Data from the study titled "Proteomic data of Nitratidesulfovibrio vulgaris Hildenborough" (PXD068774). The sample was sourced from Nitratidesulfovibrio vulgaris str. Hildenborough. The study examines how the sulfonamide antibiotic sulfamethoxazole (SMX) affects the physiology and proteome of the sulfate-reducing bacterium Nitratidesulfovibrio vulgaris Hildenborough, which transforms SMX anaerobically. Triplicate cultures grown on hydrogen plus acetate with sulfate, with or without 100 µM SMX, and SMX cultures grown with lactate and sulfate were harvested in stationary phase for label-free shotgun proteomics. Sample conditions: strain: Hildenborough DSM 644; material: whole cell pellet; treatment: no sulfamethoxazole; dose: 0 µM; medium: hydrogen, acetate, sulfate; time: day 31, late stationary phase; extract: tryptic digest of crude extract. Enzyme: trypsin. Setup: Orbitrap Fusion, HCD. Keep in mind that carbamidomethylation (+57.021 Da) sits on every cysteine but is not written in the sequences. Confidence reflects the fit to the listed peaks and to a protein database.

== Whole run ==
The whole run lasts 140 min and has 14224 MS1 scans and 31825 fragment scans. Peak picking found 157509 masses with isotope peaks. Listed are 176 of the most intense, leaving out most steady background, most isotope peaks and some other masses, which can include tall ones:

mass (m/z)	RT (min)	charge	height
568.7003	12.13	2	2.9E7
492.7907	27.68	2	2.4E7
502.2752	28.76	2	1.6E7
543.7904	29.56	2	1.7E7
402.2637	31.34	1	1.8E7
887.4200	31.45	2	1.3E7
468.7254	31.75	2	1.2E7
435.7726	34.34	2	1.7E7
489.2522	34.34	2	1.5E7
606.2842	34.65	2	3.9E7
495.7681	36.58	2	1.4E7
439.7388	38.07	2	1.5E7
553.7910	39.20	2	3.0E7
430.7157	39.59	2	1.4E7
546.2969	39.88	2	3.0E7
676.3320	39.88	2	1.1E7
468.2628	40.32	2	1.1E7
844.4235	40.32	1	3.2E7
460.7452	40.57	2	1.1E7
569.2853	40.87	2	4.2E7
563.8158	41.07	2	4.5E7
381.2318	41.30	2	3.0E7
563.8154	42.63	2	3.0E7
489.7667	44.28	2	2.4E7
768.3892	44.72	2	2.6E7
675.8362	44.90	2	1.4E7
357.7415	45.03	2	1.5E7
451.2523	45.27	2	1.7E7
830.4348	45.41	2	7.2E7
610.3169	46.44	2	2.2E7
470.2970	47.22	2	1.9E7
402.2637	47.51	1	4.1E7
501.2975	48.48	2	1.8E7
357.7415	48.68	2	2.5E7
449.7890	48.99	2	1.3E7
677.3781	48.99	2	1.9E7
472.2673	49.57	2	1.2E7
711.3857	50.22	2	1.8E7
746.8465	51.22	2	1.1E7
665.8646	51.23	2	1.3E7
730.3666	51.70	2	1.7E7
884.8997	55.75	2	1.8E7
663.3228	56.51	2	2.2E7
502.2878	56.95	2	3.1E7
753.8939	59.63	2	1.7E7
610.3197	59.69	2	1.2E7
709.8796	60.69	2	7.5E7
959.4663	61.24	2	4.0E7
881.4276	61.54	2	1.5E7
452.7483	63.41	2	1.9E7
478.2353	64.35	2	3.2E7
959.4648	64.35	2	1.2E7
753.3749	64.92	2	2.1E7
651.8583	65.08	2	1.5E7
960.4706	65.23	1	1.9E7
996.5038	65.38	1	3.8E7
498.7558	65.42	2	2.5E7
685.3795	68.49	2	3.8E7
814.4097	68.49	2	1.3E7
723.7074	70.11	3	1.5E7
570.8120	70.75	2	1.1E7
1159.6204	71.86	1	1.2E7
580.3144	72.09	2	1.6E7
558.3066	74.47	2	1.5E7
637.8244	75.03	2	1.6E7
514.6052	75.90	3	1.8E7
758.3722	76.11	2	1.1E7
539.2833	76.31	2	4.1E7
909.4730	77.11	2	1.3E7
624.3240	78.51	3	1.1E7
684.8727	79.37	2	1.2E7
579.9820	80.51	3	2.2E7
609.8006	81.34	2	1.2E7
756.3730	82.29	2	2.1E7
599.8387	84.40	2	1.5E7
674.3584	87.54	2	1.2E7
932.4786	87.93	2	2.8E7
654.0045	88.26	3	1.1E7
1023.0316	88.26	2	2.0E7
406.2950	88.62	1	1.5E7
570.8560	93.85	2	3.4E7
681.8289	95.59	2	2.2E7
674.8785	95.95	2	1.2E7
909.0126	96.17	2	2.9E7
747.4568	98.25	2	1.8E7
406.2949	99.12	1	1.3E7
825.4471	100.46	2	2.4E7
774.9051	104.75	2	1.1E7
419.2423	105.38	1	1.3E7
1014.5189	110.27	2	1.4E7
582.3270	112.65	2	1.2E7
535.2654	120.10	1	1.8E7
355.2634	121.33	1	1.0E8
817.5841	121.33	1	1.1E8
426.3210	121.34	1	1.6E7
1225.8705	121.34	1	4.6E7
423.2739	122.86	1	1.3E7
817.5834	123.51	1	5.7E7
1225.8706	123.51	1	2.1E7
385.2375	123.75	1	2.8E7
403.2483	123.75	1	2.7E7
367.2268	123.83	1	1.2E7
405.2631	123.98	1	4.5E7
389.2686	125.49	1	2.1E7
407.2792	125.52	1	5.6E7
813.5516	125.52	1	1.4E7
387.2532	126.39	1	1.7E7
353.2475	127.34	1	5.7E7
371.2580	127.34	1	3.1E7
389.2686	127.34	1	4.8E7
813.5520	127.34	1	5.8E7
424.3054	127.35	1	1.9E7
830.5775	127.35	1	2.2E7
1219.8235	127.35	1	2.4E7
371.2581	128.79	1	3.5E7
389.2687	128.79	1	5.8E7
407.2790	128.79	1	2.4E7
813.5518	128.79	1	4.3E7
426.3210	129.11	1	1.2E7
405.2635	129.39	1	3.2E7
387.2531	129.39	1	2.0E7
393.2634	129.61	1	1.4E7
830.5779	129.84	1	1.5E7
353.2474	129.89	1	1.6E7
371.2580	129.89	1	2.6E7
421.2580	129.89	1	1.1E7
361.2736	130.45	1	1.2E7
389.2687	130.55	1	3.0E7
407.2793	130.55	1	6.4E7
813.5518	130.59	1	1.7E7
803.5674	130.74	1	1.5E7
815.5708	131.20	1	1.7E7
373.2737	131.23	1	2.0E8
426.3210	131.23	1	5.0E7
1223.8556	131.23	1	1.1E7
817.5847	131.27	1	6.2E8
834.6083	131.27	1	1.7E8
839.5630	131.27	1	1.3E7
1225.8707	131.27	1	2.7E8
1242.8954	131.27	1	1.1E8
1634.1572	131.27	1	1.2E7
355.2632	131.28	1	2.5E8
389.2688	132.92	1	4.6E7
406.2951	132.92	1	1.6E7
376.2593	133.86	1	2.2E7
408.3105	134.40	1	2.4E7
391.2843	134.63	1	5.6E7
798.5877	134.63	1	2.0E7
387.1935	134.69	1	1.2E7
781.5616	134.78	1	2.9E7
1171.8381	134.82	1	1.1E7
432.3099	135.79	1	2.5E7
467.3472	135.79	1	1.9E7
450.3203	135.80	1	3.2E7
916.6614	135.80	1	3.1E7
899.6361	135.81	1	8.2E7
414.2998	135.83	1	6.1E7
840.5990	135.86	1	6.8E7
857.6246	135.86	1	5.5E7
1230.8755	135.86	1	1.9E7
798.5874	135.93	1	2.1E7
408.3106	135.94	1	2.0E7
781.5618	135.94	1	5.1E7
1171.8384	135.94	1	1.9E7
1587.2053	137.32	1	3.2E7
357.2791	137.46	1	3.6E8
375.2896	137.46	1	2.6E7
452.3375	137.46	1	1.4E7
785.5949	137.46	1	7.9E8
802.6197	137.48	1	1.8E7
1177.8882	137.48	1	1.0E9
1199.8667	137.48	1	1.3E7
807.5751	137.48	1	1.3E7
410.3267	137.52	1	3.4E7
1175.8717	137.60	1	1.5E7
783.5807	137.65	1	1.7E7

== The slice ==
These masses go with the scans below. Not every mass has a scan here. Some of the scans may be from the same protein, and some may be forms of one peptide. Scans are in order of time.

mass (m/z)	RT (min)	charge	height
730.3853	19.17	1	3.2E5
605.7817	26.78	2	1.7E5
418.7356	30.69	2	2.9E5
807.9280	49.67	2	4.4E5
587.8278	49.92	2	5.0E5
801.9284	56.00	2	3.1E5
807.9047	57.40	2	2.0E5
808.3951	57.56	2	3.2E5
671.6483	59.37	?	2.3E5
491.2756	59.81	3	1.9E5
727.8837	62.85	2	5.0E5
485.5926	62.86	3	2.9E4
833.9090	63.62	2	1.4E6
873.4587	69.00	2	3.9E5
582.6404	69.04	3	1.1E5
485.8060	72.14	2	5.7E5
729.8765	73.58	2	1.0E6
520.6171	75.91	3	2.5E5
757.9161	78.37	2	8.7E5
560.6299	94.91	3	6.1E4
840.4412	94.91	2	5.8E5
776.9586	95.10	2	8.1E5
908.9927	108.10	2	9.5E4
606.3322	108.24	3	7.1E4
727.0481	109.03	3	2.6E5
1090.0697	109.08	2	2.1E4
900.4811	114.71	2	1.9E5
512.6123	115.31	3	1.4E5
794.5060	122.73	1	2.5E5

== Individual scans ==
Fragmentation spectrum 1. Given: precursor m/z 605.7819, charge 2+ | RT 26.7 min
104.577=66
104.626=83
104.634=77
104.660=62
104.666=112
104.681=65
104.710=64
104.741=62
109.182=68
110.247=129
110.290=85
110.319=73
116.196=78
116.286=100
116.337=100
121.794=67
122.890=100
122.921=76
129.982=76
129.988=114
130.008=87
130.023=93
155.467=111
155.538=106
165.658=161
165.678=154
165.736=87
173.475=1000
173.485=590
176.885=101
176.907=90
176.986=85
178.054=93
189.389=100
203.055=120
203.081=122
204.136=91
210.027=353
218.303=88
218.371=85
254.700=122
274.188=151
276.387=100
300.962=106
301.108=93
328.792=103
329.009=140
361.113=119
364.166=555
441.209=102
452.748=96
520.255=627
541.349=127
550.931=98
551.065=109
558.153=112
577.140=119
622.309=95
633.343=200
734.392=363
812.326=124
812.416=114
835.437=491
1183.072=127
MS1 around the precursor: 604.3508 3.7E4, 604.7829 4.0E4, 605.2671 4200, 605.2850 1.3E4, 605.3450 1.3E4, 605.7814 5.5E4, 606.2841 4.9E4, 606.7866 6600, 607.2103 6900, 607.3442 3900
Marked peaks: 204.136 [y2+], 364.166 [y3+], 520.255 [y5+], 633.343 [y6+], 734.392 [y7+], 835.437 [y8+]
ID: GTGCTTIGVCGK (confidence 0.99)
From: Hydroxylamine reductase (hcp, A0A0H3A6S9)

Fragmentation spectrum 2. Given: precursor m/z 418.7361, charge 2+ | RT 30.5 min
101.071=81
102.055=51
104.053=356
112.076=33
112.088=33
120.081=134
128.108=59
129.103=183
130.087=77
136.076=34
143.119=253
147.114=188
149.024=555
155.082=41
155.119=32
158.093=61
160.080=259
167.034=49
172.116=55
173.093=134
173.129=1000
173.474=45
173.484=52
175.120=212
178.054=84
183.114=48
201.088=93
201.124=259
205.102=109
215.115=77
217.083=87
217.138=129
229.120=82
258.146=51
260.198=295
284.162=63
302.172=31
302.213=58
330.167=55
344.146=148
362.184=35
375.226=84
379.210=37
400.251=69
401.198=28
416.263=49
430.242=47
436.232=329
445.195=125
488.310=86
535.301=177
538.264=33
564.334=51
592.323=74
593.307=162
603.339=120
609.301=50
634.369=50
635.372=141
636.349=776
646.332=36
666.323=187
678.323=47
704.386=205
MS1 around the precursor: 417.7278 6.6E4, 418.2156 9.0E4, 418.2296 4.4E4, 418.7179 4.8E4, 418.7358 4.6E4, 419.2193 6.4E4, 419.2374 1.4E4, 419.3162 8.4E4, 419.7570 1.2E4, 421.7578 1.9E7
Marked peaks: 175.120 [y1+], 379.210 [y3+], 436.232 [y4+], 535.301 [y5+], 636.349 [y6+], 201.124 [b2+], 302.172 [b3+], 158.093 [y1-NH3+], 215.115 [y2-NH3+], 362.184 [y3-NH3+], 183.114 [b2-H2O+], 284.162 [b3-H2O+], 173.129 [a2+], 258.146 [TVG internal], 112.088 [Imm-R-NH3], 120.081 [Imm-F]
ID: TVTVGFGR (confidence 0.99)
From: Hydroxylamine reductase (hcp, A0A0H3A6S9)
Looks chimeric with: MTDLDLK, 2+, precursor 418.22. Ions: 147.114 [y1+], 260.198 [y2+], 375.226 [y3+], 488.310 [y4+], 603.339 [y5+], 704.386 [y6+]

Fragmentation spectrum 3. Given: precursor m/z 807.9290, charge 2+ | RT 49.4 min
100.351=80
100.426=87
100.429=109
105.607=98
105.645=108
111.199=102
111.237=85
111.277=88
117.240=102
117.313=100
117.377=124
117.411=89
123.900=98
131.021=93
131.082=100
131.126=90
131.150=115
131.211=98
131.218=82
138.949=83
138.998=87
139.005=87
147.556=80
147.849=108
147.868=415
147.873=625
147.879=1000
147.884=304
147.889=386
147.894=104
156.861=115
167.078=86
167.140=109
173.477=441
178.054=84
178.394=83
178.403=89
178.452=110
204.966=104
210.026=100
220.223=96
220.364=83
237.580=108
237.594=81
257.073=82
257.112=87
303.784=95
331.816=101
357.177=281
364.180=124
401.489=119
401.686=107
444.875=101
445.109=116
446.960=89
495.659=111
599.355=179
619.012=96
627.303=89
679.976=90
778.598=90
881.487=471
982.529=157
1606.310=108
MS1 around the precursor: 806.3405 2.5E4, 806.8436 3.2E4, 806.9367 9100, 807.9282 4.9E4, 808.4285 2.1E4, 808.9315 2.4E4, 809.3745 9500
Marked peaks: 599.355 [y6+], 881.487 [y9+], 982.529 [y10+], 357.177 [b3+]
ID: DLQIYTPGQPQGAVK (confidence 0.90)
From: Phosphate-binding protein (pstS, Q728X5)

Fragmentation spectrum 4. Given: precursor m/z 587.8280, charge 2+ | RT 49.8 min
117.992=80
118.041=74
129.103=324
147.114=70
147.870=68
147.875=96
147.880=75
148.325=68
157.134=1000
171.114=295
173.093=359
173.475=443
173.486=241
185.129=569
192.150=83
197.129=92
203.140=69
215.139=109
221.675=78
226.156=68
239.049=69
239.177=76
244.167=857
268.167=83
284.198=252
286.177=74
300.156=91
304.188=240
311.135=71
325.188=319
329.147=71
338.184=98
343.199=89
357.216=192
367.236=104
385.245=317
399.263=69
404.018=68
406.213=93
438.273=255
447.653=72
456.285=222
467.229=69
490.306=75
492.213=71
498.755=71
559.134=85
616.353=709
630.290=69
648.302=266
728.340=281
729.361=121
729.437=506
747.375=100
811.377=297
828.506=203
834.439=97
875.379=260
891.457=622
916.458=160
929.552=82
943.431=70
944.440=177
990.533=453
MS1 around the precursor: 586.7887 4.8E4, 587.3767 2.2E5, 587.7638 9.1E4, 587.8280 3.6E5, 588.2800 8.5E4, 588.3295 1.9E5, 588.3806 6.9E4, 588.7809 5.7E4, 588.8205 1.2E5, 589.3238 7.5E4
Marked peaks: 147.114 [y1+], 406.213 [y3+], 616.353 [y5+], 729.437 [y6+], 828.506 [y7+], 929.552 [y8+], 129.103 [y1-H2O+], 329.147 [b4-H2O+]
ID: GSTTVLPIMQK (confidence 0.90)
From: Phosphate-binding protein (pstS, Q728X5)
Looks chimeric with: AIVGTDQFVPK, 2+, precursor 587.83. Ions: 185.129 [b2+], 244.167 [y2+], 284.198 [b3+], 490.306 [y4+], 834.439 [y7+], 891.457 [y8+], 990.533 [y9+]

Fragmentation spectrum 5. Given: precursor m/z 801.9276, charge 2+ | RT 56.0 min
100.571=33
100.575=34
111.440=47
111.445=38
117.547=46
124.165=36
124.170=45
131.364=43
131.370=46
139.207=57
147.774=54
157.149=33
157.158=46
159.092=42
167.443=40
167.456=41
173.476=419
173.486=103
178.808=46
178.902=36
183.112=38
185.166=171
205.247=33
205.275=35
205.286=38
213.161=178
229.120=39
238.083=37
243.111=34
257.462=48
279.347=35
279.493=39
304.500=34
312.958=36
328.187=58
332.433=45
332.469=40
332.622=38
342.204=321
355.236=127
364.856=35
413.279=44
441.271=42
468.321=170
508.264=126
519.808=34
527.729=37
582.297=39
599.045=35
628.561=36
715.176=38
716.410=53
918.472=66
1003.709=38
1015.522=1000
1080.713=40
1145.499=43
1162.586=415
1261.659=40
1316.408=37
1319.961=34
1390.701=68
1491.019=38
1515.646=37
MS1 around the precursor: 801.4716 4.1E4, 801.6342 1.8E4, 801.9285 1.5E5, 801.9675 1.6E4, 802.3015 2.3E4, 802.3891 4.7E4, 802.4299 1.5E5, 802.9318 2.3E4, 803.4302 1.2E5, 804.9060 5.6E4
Marked peaks: 716.410 [y6+], 918.472 [y8+], 1015.522 [y9+], 508.264 [y9++], 1162.586 [y10+], 1261.659 [y11+], 1390.701 [y12+], 213.161 [b2+], 342.204 [b3+], 441.271 [b4+], 185.166 [a2+], 413.279 [a4+], 229.120 [VE internal], 328.187 [VEV internal]
ID: IVEVFPSDTQAQIR (confidence 0.90)
From: Twitching motility protein PilT (DVU_1262, Q72CM1)

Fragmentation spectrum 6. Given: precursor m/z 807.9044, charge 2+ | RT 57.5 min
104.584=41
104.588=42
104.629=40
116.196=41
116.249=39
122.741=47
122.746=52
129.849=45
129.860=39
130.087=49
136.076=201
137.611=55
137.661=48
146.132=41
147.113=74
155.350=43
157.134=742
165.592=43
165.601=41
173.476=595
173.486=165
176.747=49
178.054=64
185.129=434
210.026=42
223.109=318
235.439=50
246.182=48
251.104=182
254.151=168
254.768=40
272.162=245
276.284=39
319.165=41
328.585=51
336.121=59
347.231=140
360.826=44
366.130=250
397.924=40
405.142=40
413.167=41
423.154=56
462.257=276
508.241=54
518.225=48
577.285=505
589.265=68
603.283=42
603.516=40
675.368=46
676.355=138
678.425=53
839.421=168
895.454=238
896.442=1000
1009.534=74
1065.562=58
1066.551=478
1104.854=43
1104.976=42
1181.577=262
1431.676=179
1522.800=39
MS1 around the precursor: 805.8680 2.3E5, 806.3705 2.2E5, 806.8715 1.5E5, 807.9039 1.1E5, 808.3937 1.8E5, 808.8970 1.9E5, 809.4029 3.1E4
Marked peaks: 147.113 [y1+], 246.182 [y2+], 347.231 [y3+], 462.257 [y4+], 675.368 [y6+], 895.454 [y8+], 1065.562 [y10+], 185.129 [b2+], 272.162 [b3+], 130.087 [y1-NH3+], 254.151 [b3-H2O+], 589.265 [b6-H2O+], 157.134 [a2+], 336.121 [YDG internal], 366.130 [SYD internal], 423.154 [SYDG internal], 136.076 [Imm-Y]
ID: AISYDGIGYVNDTVK (confidence 0.99)
From: Phosphate-binding protein (pstS, Q728X5)

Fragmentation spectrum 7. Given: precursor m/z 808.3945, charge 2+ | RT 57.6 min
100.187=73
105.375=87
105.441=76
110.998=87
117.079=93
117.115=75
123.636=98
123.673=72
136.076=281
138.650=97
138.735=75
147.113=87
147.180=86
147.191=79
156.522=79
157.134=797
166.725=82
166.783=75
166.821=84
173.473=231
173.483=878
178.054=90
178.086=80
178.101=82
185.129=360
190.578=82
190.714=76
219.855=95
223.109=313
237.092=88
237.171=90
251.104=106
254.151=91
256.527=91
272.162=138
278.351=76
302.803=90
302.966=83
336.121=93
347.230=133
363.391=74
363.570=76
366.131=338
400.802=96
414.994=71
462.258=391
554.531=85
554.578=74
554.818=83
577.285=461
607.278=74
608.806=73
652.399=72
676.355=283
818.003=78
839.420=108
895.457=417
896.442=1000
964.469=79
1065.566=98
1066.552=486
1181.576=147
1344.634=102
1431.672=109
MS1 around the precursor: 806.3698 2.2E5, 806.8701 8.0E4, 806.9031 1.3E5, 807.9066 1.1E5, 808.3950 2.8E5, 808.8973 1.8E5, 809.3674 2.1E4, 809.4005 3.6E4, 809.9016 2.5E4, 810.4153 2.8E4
Relative to scan 6, this peptide measures about 0.98 Da heavier. Shared peaks include scan 6's b2+, b3+, y1+, y3+ and y4+. Shifted by that mass: scan 6's y6+ to 676.355, y8+ to 896.442, y10+ to 1066.552.
Marked peaks: 147.113 [y1+], 347.230 [y3+], 462.258 [y4+], 577.285 [y5+], 676.355 [y6+], 839.420 [y7+], 896.442 [y8+], 1066.552 [y10+], 1181.576 [y11+], 1344.634 [y12+], 1431.672 [y13+], 185.129 [b2+], 272.162 [b3+], 607.278 [b6+], 254.151 [b3-H2O+], 157.134 [a2+], 223.109 [SY-CO internal], 251.104 [SY internal], 336.121 [YDG internal], 366.131 [SYD internal], 136.076 [Imm-Y]
ID: AISYDGIGYVN(+0.98)DTVK (confidence 0.99)
From: Phosphate-binding protein (pstS, Q728X5)

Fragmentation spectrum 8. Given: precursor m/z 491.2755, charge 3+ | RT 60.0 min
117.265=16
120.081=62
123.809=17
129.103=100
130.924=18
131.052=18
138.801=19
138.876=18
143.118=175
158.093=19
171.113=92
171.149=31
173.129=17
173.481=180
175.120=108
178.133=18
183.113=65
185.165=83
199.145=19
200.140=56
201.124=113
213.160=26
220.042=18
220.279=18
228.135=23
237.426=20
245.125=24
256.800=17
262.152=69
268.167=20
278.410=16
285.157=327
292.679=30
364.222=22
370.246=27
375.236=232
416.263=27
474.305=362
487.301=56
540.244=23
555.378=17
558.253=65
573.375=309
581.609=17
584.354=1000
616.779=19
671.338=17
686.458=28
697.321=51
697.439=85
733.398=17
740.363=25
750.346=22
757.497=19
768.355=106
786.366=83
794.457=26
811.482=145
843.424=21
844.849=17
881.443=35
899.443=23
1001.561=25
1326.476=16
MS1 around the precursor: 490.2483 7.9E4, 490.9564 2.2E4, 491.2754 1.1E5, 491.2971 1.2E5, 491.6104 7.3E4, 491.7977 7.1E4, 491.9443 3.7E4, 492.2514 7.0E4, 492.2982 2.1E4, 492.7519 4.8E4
Marked peaks: 175.120 [y1+], 262.152 [y2+], 375.236 [y3+], 474.305 [y4+], 573.375 [y5+], 686.458 [y6+], 757.497 [y7+], 1001.561 [y9+], 786.366 [b8+], 899.443 [b9+], 158.093 [y1-NH3+], 245.125 [y2-NH3+], 370.246 [y7-H2O++], 697.321 [b7-H2O+], 768.355 [b8-H2O+], 881.443 [b9-H2O+], 201.124 [a2+]
ID: EVGGKDEAIVVISR (confidence 0.99)
From: Phosphate-binding protein (pstS, Q728X5)

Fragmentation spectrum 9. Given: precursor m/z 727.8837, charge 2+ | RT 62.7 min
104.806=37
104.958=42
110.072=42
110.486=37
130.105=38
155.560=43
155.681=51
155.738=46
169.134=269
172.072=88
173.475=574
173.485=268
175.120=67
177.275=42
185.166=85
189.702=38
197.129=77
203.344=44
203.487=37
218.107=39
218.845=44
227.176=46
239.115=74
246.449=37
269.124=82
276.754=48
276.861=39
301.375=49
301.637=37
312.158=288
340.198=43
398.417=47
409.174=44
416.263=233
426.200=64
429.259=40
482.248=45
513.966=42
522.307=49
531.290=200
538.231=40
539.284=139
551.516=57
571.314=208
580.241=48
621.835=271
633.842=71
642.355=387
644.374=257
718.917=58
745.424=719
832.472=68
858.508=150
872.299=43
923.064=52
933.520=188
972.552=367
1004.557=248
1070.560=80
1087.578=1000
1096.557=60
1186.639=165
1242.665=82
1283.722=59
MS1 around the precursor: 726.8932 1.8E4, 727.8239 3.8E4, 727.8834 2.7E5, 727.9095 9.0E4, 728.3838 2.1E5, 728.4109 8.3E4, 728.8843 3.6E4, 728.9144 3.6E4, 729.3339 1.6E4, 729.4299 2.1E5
Marked peaks: 175.120 [y1+], 416.263 [y3+], 531.290 [y4+], 644.374 [y5+], 745.424 [y6+], 858.508 [y7+], 972.552 [y8+], 1087.578 [y9+], 1186.639 [y10+], 642.355 [y11++], 172.072 [b2+], 269.124 [b3+], 1070.560 [y9-NH3+], 633.842 [y11-NH3++], 580.241 [b6-NH3+], 169.134 [PV-CO internal], 197.129 [PV internal], 312.158 [PVD internal], 426.200 [NPVD internal], 539.284 [PVDNL internal]
ID: GNPVDNLTIDQLR (confidence 0.99)
From: Phosphate-binding protein (pstS, Q728X5)
Looks chimeric with: IVTHATCSVLVVR, 2+, precursor 727.91. Ions: 522.307 [b5+], 832.472 [y7+], 933.520 [y8+], 1004.557 [y9+], 1242.665 [y11+]

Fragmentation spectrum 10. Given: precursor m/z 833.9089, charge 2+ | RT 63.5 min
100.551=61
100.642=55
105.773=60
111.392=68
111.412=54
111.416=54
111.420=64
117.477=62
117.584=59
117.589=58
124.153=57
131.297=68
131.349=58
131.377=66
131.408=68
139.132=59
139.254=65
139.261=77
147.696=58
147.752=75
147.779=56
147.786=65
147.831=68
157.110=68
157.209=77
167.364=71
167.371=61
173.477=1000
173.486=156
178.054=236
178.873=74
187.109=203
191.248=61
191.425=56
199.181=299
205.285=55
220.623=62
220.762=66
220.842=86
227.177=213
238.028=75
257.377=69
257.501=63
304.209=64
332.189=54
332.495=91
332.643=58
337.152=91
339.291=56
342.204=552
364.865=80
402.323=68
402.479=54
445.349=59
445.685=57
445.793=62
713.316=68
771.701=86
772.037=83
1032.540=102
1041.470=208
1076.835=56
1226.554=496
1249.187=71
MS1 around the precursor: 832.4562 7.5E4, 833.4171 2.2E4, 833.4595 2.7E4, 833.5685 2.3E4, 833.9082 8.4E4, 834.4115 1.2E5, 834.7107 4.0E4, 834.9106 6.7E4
Marked peaks: 1041.470 [y9+], 1226.554 [y11+], 227.177 [b2+], 342.204 [b3+], 199.181 [a2+]
ID: LLDVGQCNDAYSAIK (confidence 0.90)
From: Hydroxylamine reductase (hcp, A0A0H3A6S9)

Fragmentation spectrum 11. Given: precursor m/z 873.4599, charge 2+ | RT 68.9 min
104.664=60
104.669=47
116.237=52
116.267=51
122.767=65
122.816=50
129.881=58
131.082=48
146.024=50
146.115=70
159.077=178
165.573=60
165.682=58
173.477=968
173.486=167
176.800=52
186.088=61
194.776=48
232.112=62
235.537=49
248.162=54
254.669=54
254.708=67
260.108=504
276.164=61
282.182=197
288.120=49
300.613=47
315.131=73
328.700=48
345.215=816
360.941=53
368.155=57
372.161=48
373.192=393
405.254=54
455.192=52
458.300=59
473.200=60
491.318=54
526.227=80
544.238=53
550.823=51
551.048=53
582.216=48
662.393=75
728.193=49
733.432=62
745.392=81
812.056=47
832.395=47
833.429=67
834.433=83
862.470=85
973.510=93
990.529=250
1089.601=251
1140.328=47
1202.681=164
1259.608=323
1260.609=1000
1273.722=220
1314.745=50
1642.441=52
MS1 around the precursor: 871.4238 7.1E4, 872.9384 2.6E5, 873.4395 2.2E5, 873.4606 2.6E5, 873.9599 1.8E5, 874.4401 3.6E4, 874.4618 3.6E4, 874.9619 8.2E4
Marked peaks: 248.162 [y2+], 345.215 [y3+], 458.300 [y4+], 662.393 [y6+], 733.432 [y7+], 862.470 [y8+], 990.529 [y9+], 1089.601 [y10+], 1202.681 [y11+], 1273.722 [y12+], 159.077 [b2+], 288.120 [b3+], 473.200 [b5+], 544.238 [b6+], 973.510 [y9-NH3+], 455.192 [b5-H2O+], 526.227 [b6-H2O+], 131.082 [a2+], 315.131 [EGQ internal]
ID: SAEGQALVQEAGFIPTK (confidence 0.99)
From: Phosphate-binding protein (pstS, Q728X5)

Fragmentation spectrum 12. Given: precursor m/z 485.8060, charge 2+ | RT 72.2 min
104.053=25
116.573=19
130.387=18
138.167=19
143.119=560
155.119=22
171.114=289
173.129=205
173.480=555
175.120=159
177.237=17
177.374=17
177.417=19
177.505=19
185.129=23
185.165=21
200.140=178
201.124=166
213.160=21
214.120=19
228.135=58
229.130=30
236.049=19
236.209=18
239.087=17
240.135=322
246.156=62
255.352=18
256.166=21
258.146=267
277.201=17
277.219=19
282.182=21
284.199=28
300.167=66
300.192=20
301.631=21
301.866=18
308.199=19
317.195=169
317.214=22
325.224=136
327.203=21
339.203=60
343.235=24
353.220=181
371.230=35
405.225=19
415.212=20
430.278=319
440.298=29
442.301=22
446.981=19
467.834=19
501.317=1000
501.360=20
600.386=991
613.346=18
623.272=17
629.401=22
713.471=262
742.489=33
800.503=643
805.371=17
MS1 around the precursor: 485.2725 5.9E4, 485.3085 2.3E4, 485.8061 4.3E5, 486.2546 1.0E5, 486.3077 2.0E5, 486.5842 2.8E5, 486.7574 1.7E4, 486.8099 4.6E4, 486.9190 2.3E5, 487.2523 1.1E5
Marked peaks: 175.120 [y1+], 246.156 [y2+], 317.195 [y3+], 430.278 [y4+], 501.317 [y5+], 600.386 [y6+], 713.471 [y7+], 800.503 [y8+], 171.114 [b2+], 258.146 [b3+], 371.230 [b4+], 229.130 [y2-NH3+], 300.167 [y3-NH3+], 240.135 [b3-H2O+], 353.220 [b4-H2O+], 143.119 [a2+], 343.235 [a4+], 173.129 [LS-CO internal], 185.129 [AL internal], 185.165 [LV-CO internal], 201.124 [LS internal], 213.160 [LV internal], 256.166 [ALA internal], 282.182 [SLV-H2O internal], 284.199 [LVA internal], 300.192 [SLV internal], 327.203 [ALAA internal]
ID: GLSLVALAAR (confidence 0.99)
From: Hydroxylamine reductase (hcp, A0A0H3A6S9)

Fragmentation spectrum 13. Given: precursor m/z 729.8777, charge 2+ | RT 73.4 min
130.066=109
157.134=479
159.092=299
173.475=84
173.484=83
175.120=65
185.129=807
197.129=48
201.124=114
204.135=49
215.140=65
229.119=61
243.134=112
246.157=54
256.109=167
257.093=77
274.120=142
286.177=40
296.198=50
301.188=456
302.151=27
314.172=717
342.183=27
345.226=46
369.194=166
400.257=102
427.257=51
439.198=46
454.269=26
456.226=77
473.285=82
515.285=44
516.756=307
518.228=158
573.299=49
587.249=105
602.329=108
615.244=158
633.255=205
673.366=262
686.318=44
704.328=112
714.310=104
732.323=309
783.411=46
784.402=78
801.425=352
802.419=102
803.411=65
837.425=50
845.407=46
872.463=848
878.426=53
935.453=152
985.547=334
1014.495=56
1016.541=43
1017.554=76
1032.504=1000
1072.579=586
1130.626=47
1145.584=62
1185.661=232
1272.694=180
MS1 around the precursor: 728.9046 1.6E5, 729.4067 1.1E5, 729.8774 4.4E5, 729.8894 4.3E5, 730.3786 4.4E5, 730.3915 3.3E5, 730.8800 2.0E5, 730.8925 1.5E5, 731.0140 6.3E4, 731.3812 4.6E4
Marked peaks: 204.135 [y2+], 301.188 [y3+], 400.257 [y4+], 515.285 [y5+], 878.426 [y8+], 935.453 [y9+], 1032.504 [y10+], 516.756 [y10++], 1145.584 [y11+], 573.299 [y11++], 185.129 [b2+], 314.172 [b3+], 427.257 [b4+], 1014.495 [y10-H2O+], 157.134 [a2+], 286.177 [a3+], 302.151 [PGF internal], 518.228 [PGFTD internal], 633.255 [PGFTDD internal]
ID: ALELPGFTDDVPGK (confidence 0.99)
From: Hydroxylamine reductase (hcp, A0A0H3A6S9)
Looks chimeric with: WSLSLAQAEQVAR, 2+, precursor 729.89. Ions: 175.120 [y1+], 246.157 [y2+], 274.120 [b2+], 345.226 [y3+], 473.285 [y4+], 602.329 [y5+], 673.366 [y6+], 801.425 [y7+], 872.463 [y8+], 985.547 [y9+], 1072.579 [y10+], 1185.661 [y11+], 1272.694 [y12+]

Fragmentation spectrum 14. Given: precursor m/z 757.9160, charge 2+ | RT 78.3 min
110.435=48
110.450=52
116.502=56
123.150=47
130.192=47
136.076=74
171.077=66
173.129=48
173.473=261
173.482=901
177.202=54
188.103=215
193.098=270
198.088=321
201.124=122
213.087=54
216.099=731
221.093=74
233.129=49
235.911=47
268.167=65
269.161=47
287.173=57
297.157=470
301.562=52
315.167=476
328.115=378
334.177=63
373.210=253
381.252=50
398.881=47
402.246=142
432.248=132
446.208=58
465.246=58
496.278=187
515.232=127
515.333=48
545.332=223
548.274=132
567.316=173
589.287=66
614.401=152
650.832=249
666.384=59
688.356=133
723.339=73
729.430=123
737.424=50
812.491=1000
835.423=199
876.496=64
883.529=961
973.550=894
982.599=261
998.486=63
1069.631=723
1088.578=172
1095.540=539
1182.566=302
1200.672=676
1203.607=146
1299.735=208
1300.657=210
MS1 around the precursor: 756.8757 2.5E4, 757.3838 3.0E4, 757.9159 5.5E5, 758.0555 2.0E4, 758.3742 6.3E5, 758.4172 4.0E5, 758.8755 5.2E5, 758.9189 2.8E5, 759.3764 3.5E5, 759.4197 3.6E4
Marked peaks: 432.248 [y4+], 545.332 [y5+], 812.491 [y8+], 883.529 [y9+], 982.599 [y10+], 1069.631 [y11+], 1200.672 [y12+], 1299.735 [y13+], 216.099 [b2+], 315.167 [b3+], 446.208 [b4+], 198.088 [b2-H2O+], 297.157 [b3-H2O+], 515.232 [b5-H2O+], 188.103 [a2+], 287.173 [a3+], 173.129 [TV-CO internal], 201.124 [TV internal], 268.167 [VAP internal], 381.252 [PAVI internal], 496.278 [PAVID internal], 567.316 [PAVIDA internal]
ID: NTVMSVAPAVIDAVK (confidence 0.99)
From: Hydroxylamine reductase (hcp, A0A0H3A6S9)
Looks chimeric with: GYLSPYFVTDPEK, 2+, precursor 758.37. Ions: 221.093 [b2+], 334.177 [b3+], 373.210 [y3+], 589.287 [y5+], 688.356 [y6+], 835.423 [y7+], 998.486 [y8+], 1095.540 [y9+], 1182.566 [y10+]

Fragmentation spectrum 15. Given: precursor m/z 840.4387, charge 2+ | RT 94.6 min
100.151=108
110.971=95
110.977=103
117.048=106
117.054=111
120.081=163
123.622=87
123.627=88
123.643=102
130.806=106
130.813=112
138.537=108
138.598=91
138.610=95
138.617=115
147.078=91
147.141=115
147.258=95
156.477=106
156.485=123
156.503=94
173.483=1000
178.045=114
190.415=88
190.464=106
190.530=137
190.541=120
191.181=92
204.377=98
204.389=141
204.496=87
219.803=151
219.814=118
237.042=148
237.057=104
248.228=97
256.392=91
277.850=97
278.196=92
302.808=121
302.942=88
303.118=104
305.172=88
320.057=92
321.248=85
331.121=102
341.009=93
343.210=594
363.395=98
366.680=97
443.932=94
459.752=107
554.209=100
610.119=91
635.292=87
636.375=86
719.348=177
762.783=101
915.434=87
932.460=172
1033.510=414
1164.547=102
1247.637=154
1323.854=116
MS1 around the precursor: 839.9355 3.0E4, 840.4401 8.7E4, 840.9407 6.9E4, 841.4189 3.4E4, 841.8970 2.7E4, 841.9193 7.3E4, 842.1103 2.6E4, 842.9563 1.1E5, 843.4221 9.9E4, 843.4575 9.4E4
Marked peaks: 343.210 [y3+], 719.348 [y6+], 932.460 [y8+], 1033.510 [y9+], 1247.637 [y11+], 915.434 [y8-NH3+], 120.081 [Imm-F]
ID: ALFTTLTNVNFDPAR (confidence 0.90)
From: Hydroxylamine reductase (hcp, A0A0H3A6S9)

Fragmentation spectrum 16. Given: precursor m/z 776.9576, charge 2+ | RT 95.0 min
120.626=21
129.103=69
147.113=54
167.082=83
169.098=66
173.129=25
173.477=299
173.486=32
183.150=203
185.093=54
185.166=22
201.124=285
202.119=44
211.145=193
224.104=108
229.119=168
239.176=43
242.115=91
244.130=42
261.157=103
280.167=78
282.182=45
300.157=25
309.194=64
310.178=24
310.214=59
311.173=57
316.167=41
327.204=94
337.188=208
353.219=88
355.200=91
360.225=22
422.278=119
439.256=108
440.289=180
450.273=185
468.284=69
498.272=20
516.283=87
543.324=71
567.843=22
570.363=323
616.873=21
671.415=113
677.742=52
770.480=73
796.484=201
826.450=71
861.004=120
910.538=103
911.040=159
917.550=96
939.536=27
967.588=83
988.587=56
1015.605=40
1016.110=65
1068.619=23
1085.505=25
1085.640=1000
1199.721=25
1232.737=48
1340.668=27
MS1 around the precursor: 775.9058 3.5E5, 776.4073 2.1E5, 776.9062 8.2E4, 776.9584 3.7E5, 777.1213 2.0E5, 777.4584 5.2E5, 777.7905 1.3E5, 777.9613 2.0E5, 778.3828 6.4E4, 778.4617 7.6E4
Marked peaks: 147.113 [y1+], 570.363 [y5+], 671.415 [y6+], 770.480 [y7+], 917.550 [y8+], 988.587 [y9+], 1085.640 [y10+], 543.324 [y10++], 355.200 [b4+], 468.284 [b5+], 129.103 [y1-H2O+], 1068.619 [y10-NH3+], 337.188 [b4-H2O+], 450.273 [b5-H2O+], 327.204 [a4+], 440.289 [a5+], 224.104 [GPS-H2O internal], 242.115 [GPS internal], 282.182 [LPA internal], 311.173 [PNV internal], 316.167 [PAF internal], 516.283 [PAFVT internal]
ID: LGPSLPAFVTPNVLK (confidence 0.99)
From: Hydroxylamine reductase (hcp, A0A0H3A6S9)

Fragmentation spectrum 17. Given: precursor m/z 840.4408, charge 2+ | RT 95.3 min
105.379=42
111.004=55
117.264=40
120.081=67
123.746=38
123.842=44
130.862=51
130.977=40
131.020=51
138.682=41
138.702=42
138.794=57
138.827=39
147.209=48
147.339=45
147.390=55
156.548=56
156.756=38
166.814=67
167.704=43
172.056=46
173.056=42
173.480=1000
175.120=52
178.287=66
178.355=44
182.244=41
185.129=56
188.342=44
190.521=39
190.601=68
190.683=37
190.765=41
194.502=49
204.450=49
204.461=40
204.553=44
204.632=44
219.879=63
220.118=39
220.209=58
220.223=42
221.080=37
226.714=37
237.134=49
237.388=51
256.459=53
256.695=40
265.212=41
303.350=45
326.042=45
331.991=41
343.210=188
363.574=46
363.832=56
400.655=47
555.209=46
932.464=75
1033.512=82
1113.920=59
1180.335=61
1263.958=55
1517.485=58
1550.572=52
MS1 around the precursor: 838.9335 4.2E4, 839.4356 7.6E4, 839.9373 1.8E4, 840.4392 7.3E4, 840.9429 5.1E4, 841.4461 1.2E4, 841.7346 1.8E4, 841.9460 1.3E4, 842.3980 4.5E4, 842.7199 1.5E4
Same precursor as scan 15. Recurring here: that scan's y3+, y8+ and y9+.
Marked peaks: 175.120 [y1+], 343.210 [y3+], 932.464 [y8+], 1033.512 [y9+], 185.129 [b2+], 120.081 [Imm-F]
ID: ALFTTLTNVNFDPAR (confidence 0.90)
From: Hydroxylamine reductase (hcp, A0A0H3A6S9)

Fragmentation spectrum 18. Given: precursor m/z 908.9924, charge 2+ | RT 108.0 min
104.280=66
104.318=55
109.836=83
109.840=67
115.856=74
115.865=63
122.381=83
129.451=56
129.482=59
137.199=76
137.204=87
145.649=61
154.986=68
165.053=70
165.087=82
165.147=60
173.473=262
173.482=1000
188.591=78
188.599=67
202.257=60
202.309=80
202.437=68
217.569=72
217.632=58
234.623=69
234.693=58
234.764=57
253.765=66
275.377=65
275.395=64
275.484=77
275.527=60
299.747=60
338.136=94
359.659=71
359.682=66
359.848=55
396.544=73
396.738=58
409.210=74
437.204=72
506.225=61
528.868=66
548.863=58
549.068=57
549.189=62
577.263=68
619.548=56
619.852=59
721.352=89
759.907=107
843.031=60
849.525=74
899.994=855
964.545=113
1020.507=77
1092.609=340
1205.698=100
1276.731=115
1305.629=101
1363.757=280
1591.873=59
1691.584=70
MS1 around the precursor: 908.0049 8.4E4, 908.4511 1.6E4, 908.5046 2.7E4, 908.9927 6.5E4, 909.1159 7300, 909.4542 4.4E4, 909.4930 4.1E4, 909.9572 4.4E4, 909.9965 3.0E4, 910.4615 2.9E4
Marked peaks: 849.525 [y7+], 964.545 [y8+], 1092.609 [y9+], 1205.698 [y10+], 1276.731 [y11+], 1363.757 [y12+], 1591.873 [y14+], 338.136 [b3-NH3+], 437.204 [b4-NH3+], 899.994 [precursor-H2O++]
ID: QPEVSALQDLTIYALR (confidence 0.90)
From: Hydroxylamine reductase (hcp, A0A0H3A6S9)

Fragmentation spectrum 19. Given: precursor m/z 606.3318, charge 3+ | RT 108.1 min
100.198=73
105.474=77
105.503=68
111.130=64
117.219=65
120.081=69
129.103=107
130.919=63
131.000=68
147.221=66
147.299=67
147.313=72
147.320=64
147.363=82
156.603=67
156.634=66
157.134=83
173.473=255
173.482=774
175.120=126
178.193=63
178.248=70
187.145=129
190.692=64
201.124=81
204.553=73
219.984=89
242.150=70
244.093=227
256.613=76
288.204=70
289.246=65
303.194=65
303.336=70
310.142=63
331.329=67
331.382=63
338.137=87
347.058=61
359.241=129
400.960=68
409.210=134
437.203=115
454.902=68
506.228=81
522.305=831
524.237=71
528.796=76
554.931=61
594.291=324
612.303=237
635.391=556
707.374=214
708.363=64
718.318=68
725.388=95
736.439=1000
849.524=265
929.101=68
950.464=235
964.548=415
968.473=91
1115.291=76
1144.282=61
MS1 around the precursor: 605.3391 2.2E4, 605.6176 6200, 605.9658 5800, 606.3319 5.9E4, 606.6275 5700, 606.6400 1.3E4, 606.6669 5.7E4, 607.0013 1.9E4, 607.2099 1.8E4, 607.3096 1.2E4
Marked peaks: 175.120 [y1+], 288.204 [y2+], 359.241 [y3+], 522.305 [y4+], 635.391 [y5+], 736.439 [y6+], 849.524 [y7+], 964.548 [y8+], 612.303 [b6+], 725.388 [b7+], 968.473 [b9+], 338.137 [b3-NH3+], 437.203 [b4-NH3+], 524.237 [b5-NH3+], 594.291 [b6-H2O+], 707.374 [b7-H2O+], 708.363 [b7-NH3+], 950.464 [b9-H2O+], 242.150 [LQ internal], 244.093 [QD internal]
ID: QPEVSALQDLTIYALR (confidence 0.99)
From: Hydroxylamine reductase (hcp, A0A0H3A6S9)

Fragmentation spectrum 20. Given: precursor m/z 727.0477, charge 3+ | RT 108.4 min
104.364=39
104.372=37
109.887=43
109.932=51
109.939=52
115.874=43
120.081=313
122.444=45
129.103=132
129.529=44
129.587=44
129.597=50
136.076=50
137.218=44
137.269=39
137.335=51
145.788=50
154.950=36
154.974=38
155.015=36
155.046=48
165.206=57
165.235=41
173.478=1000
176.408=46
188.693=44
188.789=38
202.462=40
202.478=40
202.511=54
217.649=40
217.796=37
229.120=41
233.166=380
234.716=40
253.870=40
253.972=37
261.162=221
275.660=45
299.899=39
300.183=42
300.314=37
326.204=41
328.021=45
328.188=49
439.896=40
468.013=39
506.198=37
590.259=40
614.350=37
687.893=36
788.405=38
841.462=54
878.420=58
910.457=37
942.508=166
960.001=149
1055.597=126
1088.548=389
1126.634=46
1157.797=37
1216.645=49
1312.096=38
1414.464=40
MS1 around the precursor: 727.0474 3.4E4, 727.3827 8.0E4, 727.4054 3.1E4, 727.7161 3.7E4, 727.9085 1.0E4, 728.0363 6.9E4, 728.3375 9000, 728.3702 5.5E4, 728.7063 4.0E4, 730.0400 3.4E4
Marked peaks: 878.420 [y8+], 1088.548 [y10+], 1216.645 [y11+], 910.457 [y16++], 960.001 [y17++], 261.162 [b2+], 129.103 [y1-H2O+], 233.166 [a2+], 328.188 [LVD internal], 120.081 [Imm-F]
ID: FLVDNFNIKPISTADEDLK (confidence 0.90)
From: Hydroxylamine reductase (hcp, A0A0H3A6S9)

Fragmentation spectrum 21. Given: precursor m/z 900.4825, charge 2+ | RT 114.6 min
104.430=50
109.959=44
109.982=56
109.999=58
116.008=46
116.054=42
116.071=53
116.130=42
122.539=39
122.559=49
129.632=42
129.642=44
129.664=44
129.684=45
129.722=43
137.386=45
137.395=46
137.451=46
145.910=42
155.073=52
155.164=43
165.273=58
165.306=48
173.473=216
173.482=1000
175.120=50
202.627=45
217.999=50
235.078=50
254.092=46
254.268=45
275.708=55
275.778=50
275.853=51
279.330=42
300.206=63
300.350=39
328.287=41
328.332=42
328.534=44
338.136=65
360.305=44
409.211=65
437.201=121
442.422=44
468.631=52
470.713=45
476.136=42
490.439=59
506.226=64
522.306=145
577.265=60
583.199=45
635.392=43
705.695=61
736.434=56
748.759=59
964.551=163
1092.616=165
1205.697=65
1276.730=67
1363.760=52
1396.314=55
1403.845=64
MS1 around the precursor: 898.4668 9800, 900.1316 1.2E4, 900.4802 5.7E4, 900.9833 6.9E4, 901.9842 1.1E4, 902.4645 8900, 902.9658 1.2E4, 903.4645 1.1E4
Relative to scan 18, the neutral mass is about 17.02 Da lighter. The peaks in common include scan 18's y8+, y9+, y10+, y11+ and y12+.
Marked peaks: 175.120 [y1+], 522.306 [y4+], 635.392 [y5+], 736.434 [y6+], 964.551 [y8+], 1092.616 [y9+], 1205.697 [y10+], 1276.730 [y11+], 1363.760 [y12+], 338.136 [b3+], 437.201 [b4+], 506.226 [b5-H2O+], 577.265 [b6-H2O+], 409.211 [a4+]
ID: (-17.03)-QPEVSALQDLTIYALR (confidence 0.99)
From: Hydroxylamine reductase (hcp, A0A0H3A6S9)

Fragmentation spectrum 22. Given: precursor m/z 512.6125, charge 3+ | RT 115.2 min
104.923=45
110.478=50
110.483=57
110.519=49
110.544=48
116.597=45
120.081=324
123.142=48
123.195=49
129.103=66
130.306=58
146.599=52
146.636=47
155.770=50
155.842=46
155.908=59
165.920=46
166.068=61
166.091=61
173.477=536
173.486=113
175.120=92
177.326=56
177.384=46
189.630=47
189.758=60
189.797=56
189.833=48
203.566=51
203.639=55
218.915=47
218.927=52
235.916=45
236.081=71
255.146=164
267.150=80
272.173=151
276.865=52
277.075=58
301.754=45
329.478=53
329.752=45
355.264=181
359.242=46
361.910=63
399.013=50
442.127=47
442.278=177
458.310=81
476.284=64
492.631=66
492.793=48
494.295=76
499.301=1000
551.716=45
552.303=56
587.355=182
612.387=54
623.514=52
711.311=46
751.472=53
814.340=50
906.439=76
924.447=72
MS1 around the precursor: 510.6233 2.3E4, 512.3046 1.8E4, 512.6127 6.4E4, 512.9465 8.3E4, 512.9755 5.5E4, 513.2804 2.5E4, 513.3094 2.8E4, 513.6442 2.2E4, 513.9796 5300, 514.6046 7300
Marked peaks: 175.120 [y1+], 272.173 [y2+], 442.278 [y4+], 499.301 [y5+], 612.387 [y6+], 924.447 [b8+], 255.146 [y2-NH3+], 906.439 [b8-H2O+], 267.150 [a2+], 120.081 [Imm-F]
ID: FFDKDLGTIGGIPR (confidence 0.90)
From: Hydroxylamine reductase (hcp, A0A0H3A6S9)
Looks chimeric with: KIPVLAEAQEVIAR, 3+, precursor 512.98. Ions: 359.242 [y3+], 458.310 [y4+], 587.355 [y5+], 751.472 [b7+]

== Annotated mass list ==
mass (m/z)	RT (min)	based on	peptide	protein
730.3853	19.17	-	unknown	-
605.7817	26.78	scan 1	GTGCTTIGVCGK	hcp
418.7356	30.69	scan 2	TVTVGFGR	hcp
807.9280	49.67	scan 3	DLQIYTPGQPQGAVK	pstS
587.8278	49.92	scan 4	GSTTVLPIMQK	pstS
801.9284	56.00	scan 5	IVEVFPSDTQAQIR	Twitching motility protein PilT (Q72CM1)
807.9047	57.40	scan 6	AISYDGIGYVNDTVK	pstS
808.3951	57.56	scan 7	AISYDGIGYVN(+0.98)DTVK	pstS
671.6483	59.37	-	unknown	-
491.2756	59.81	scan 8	EVGGKDEAIVVISR	pstS
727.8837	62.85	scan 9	GNPVDNLTIDQLR	pstS
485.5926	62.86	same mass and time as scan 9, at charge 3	GNPVDNLTIDQLR	pstS
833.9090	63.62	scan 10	LLDVGQCNDAYSAIK	hcp
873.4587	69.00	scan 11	SAEGQALVQEAGFIPTK	pstS
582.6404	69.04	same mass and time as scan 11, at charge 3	SAEGQALVQEAGFIPTK	pstS
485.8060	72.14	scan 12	GLSLVALAAR	hcp
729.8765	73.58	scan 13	ALELPGFTDDVPGK	hcp
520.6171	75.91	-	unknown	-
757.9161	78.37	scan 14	NTVMSVAPAVIDAVK	hcp
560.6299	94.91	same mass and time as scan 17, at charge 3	ALFTTLTNVNFDPAR	hcp
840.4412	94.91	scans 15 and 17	ALFTTLTNVNFDPAR	hcp
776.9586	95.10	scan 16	LGPSLPAFVTPNVLK	hcp
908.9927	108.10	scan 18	QPEVSALQDLTIYALR	hcp
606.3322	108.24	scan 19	QPEVSALQDLTIYALR	hcp
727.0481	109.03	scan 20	FLVDNFNIKPISTADEDLK	hcp
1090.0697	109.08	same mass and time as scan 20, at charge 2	FLVDNFNIKPISTADEDLK	hcp
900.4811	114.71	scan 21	(-17.03)-QPEVSALQDLTIYALR	hcp
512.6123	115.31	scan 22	FFDKDLGTIGGIPR	hcp
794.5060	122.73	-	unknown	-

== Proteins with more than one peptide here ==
- Scans 1, 2, 10, 12, 13, 14, 15, 16, 17, 18, 19, 20, 21 and 22: 11 peptides of Hydroxylamine reductase (hcp, A0A0H3A6S9). These scans cover residues 41-78, 94-108, 373-409, 455-483 and 529-562 of its 566 residues.
- Scans 3, 4, 6, 7, 8, 9 and 11: 6 peptides of Phosphate-binding protein (pstS, Q728X5). These scans cover residues 30-40, 114-126, 138-151, 194-208, 232-246 and 254-270 of its 270 residues.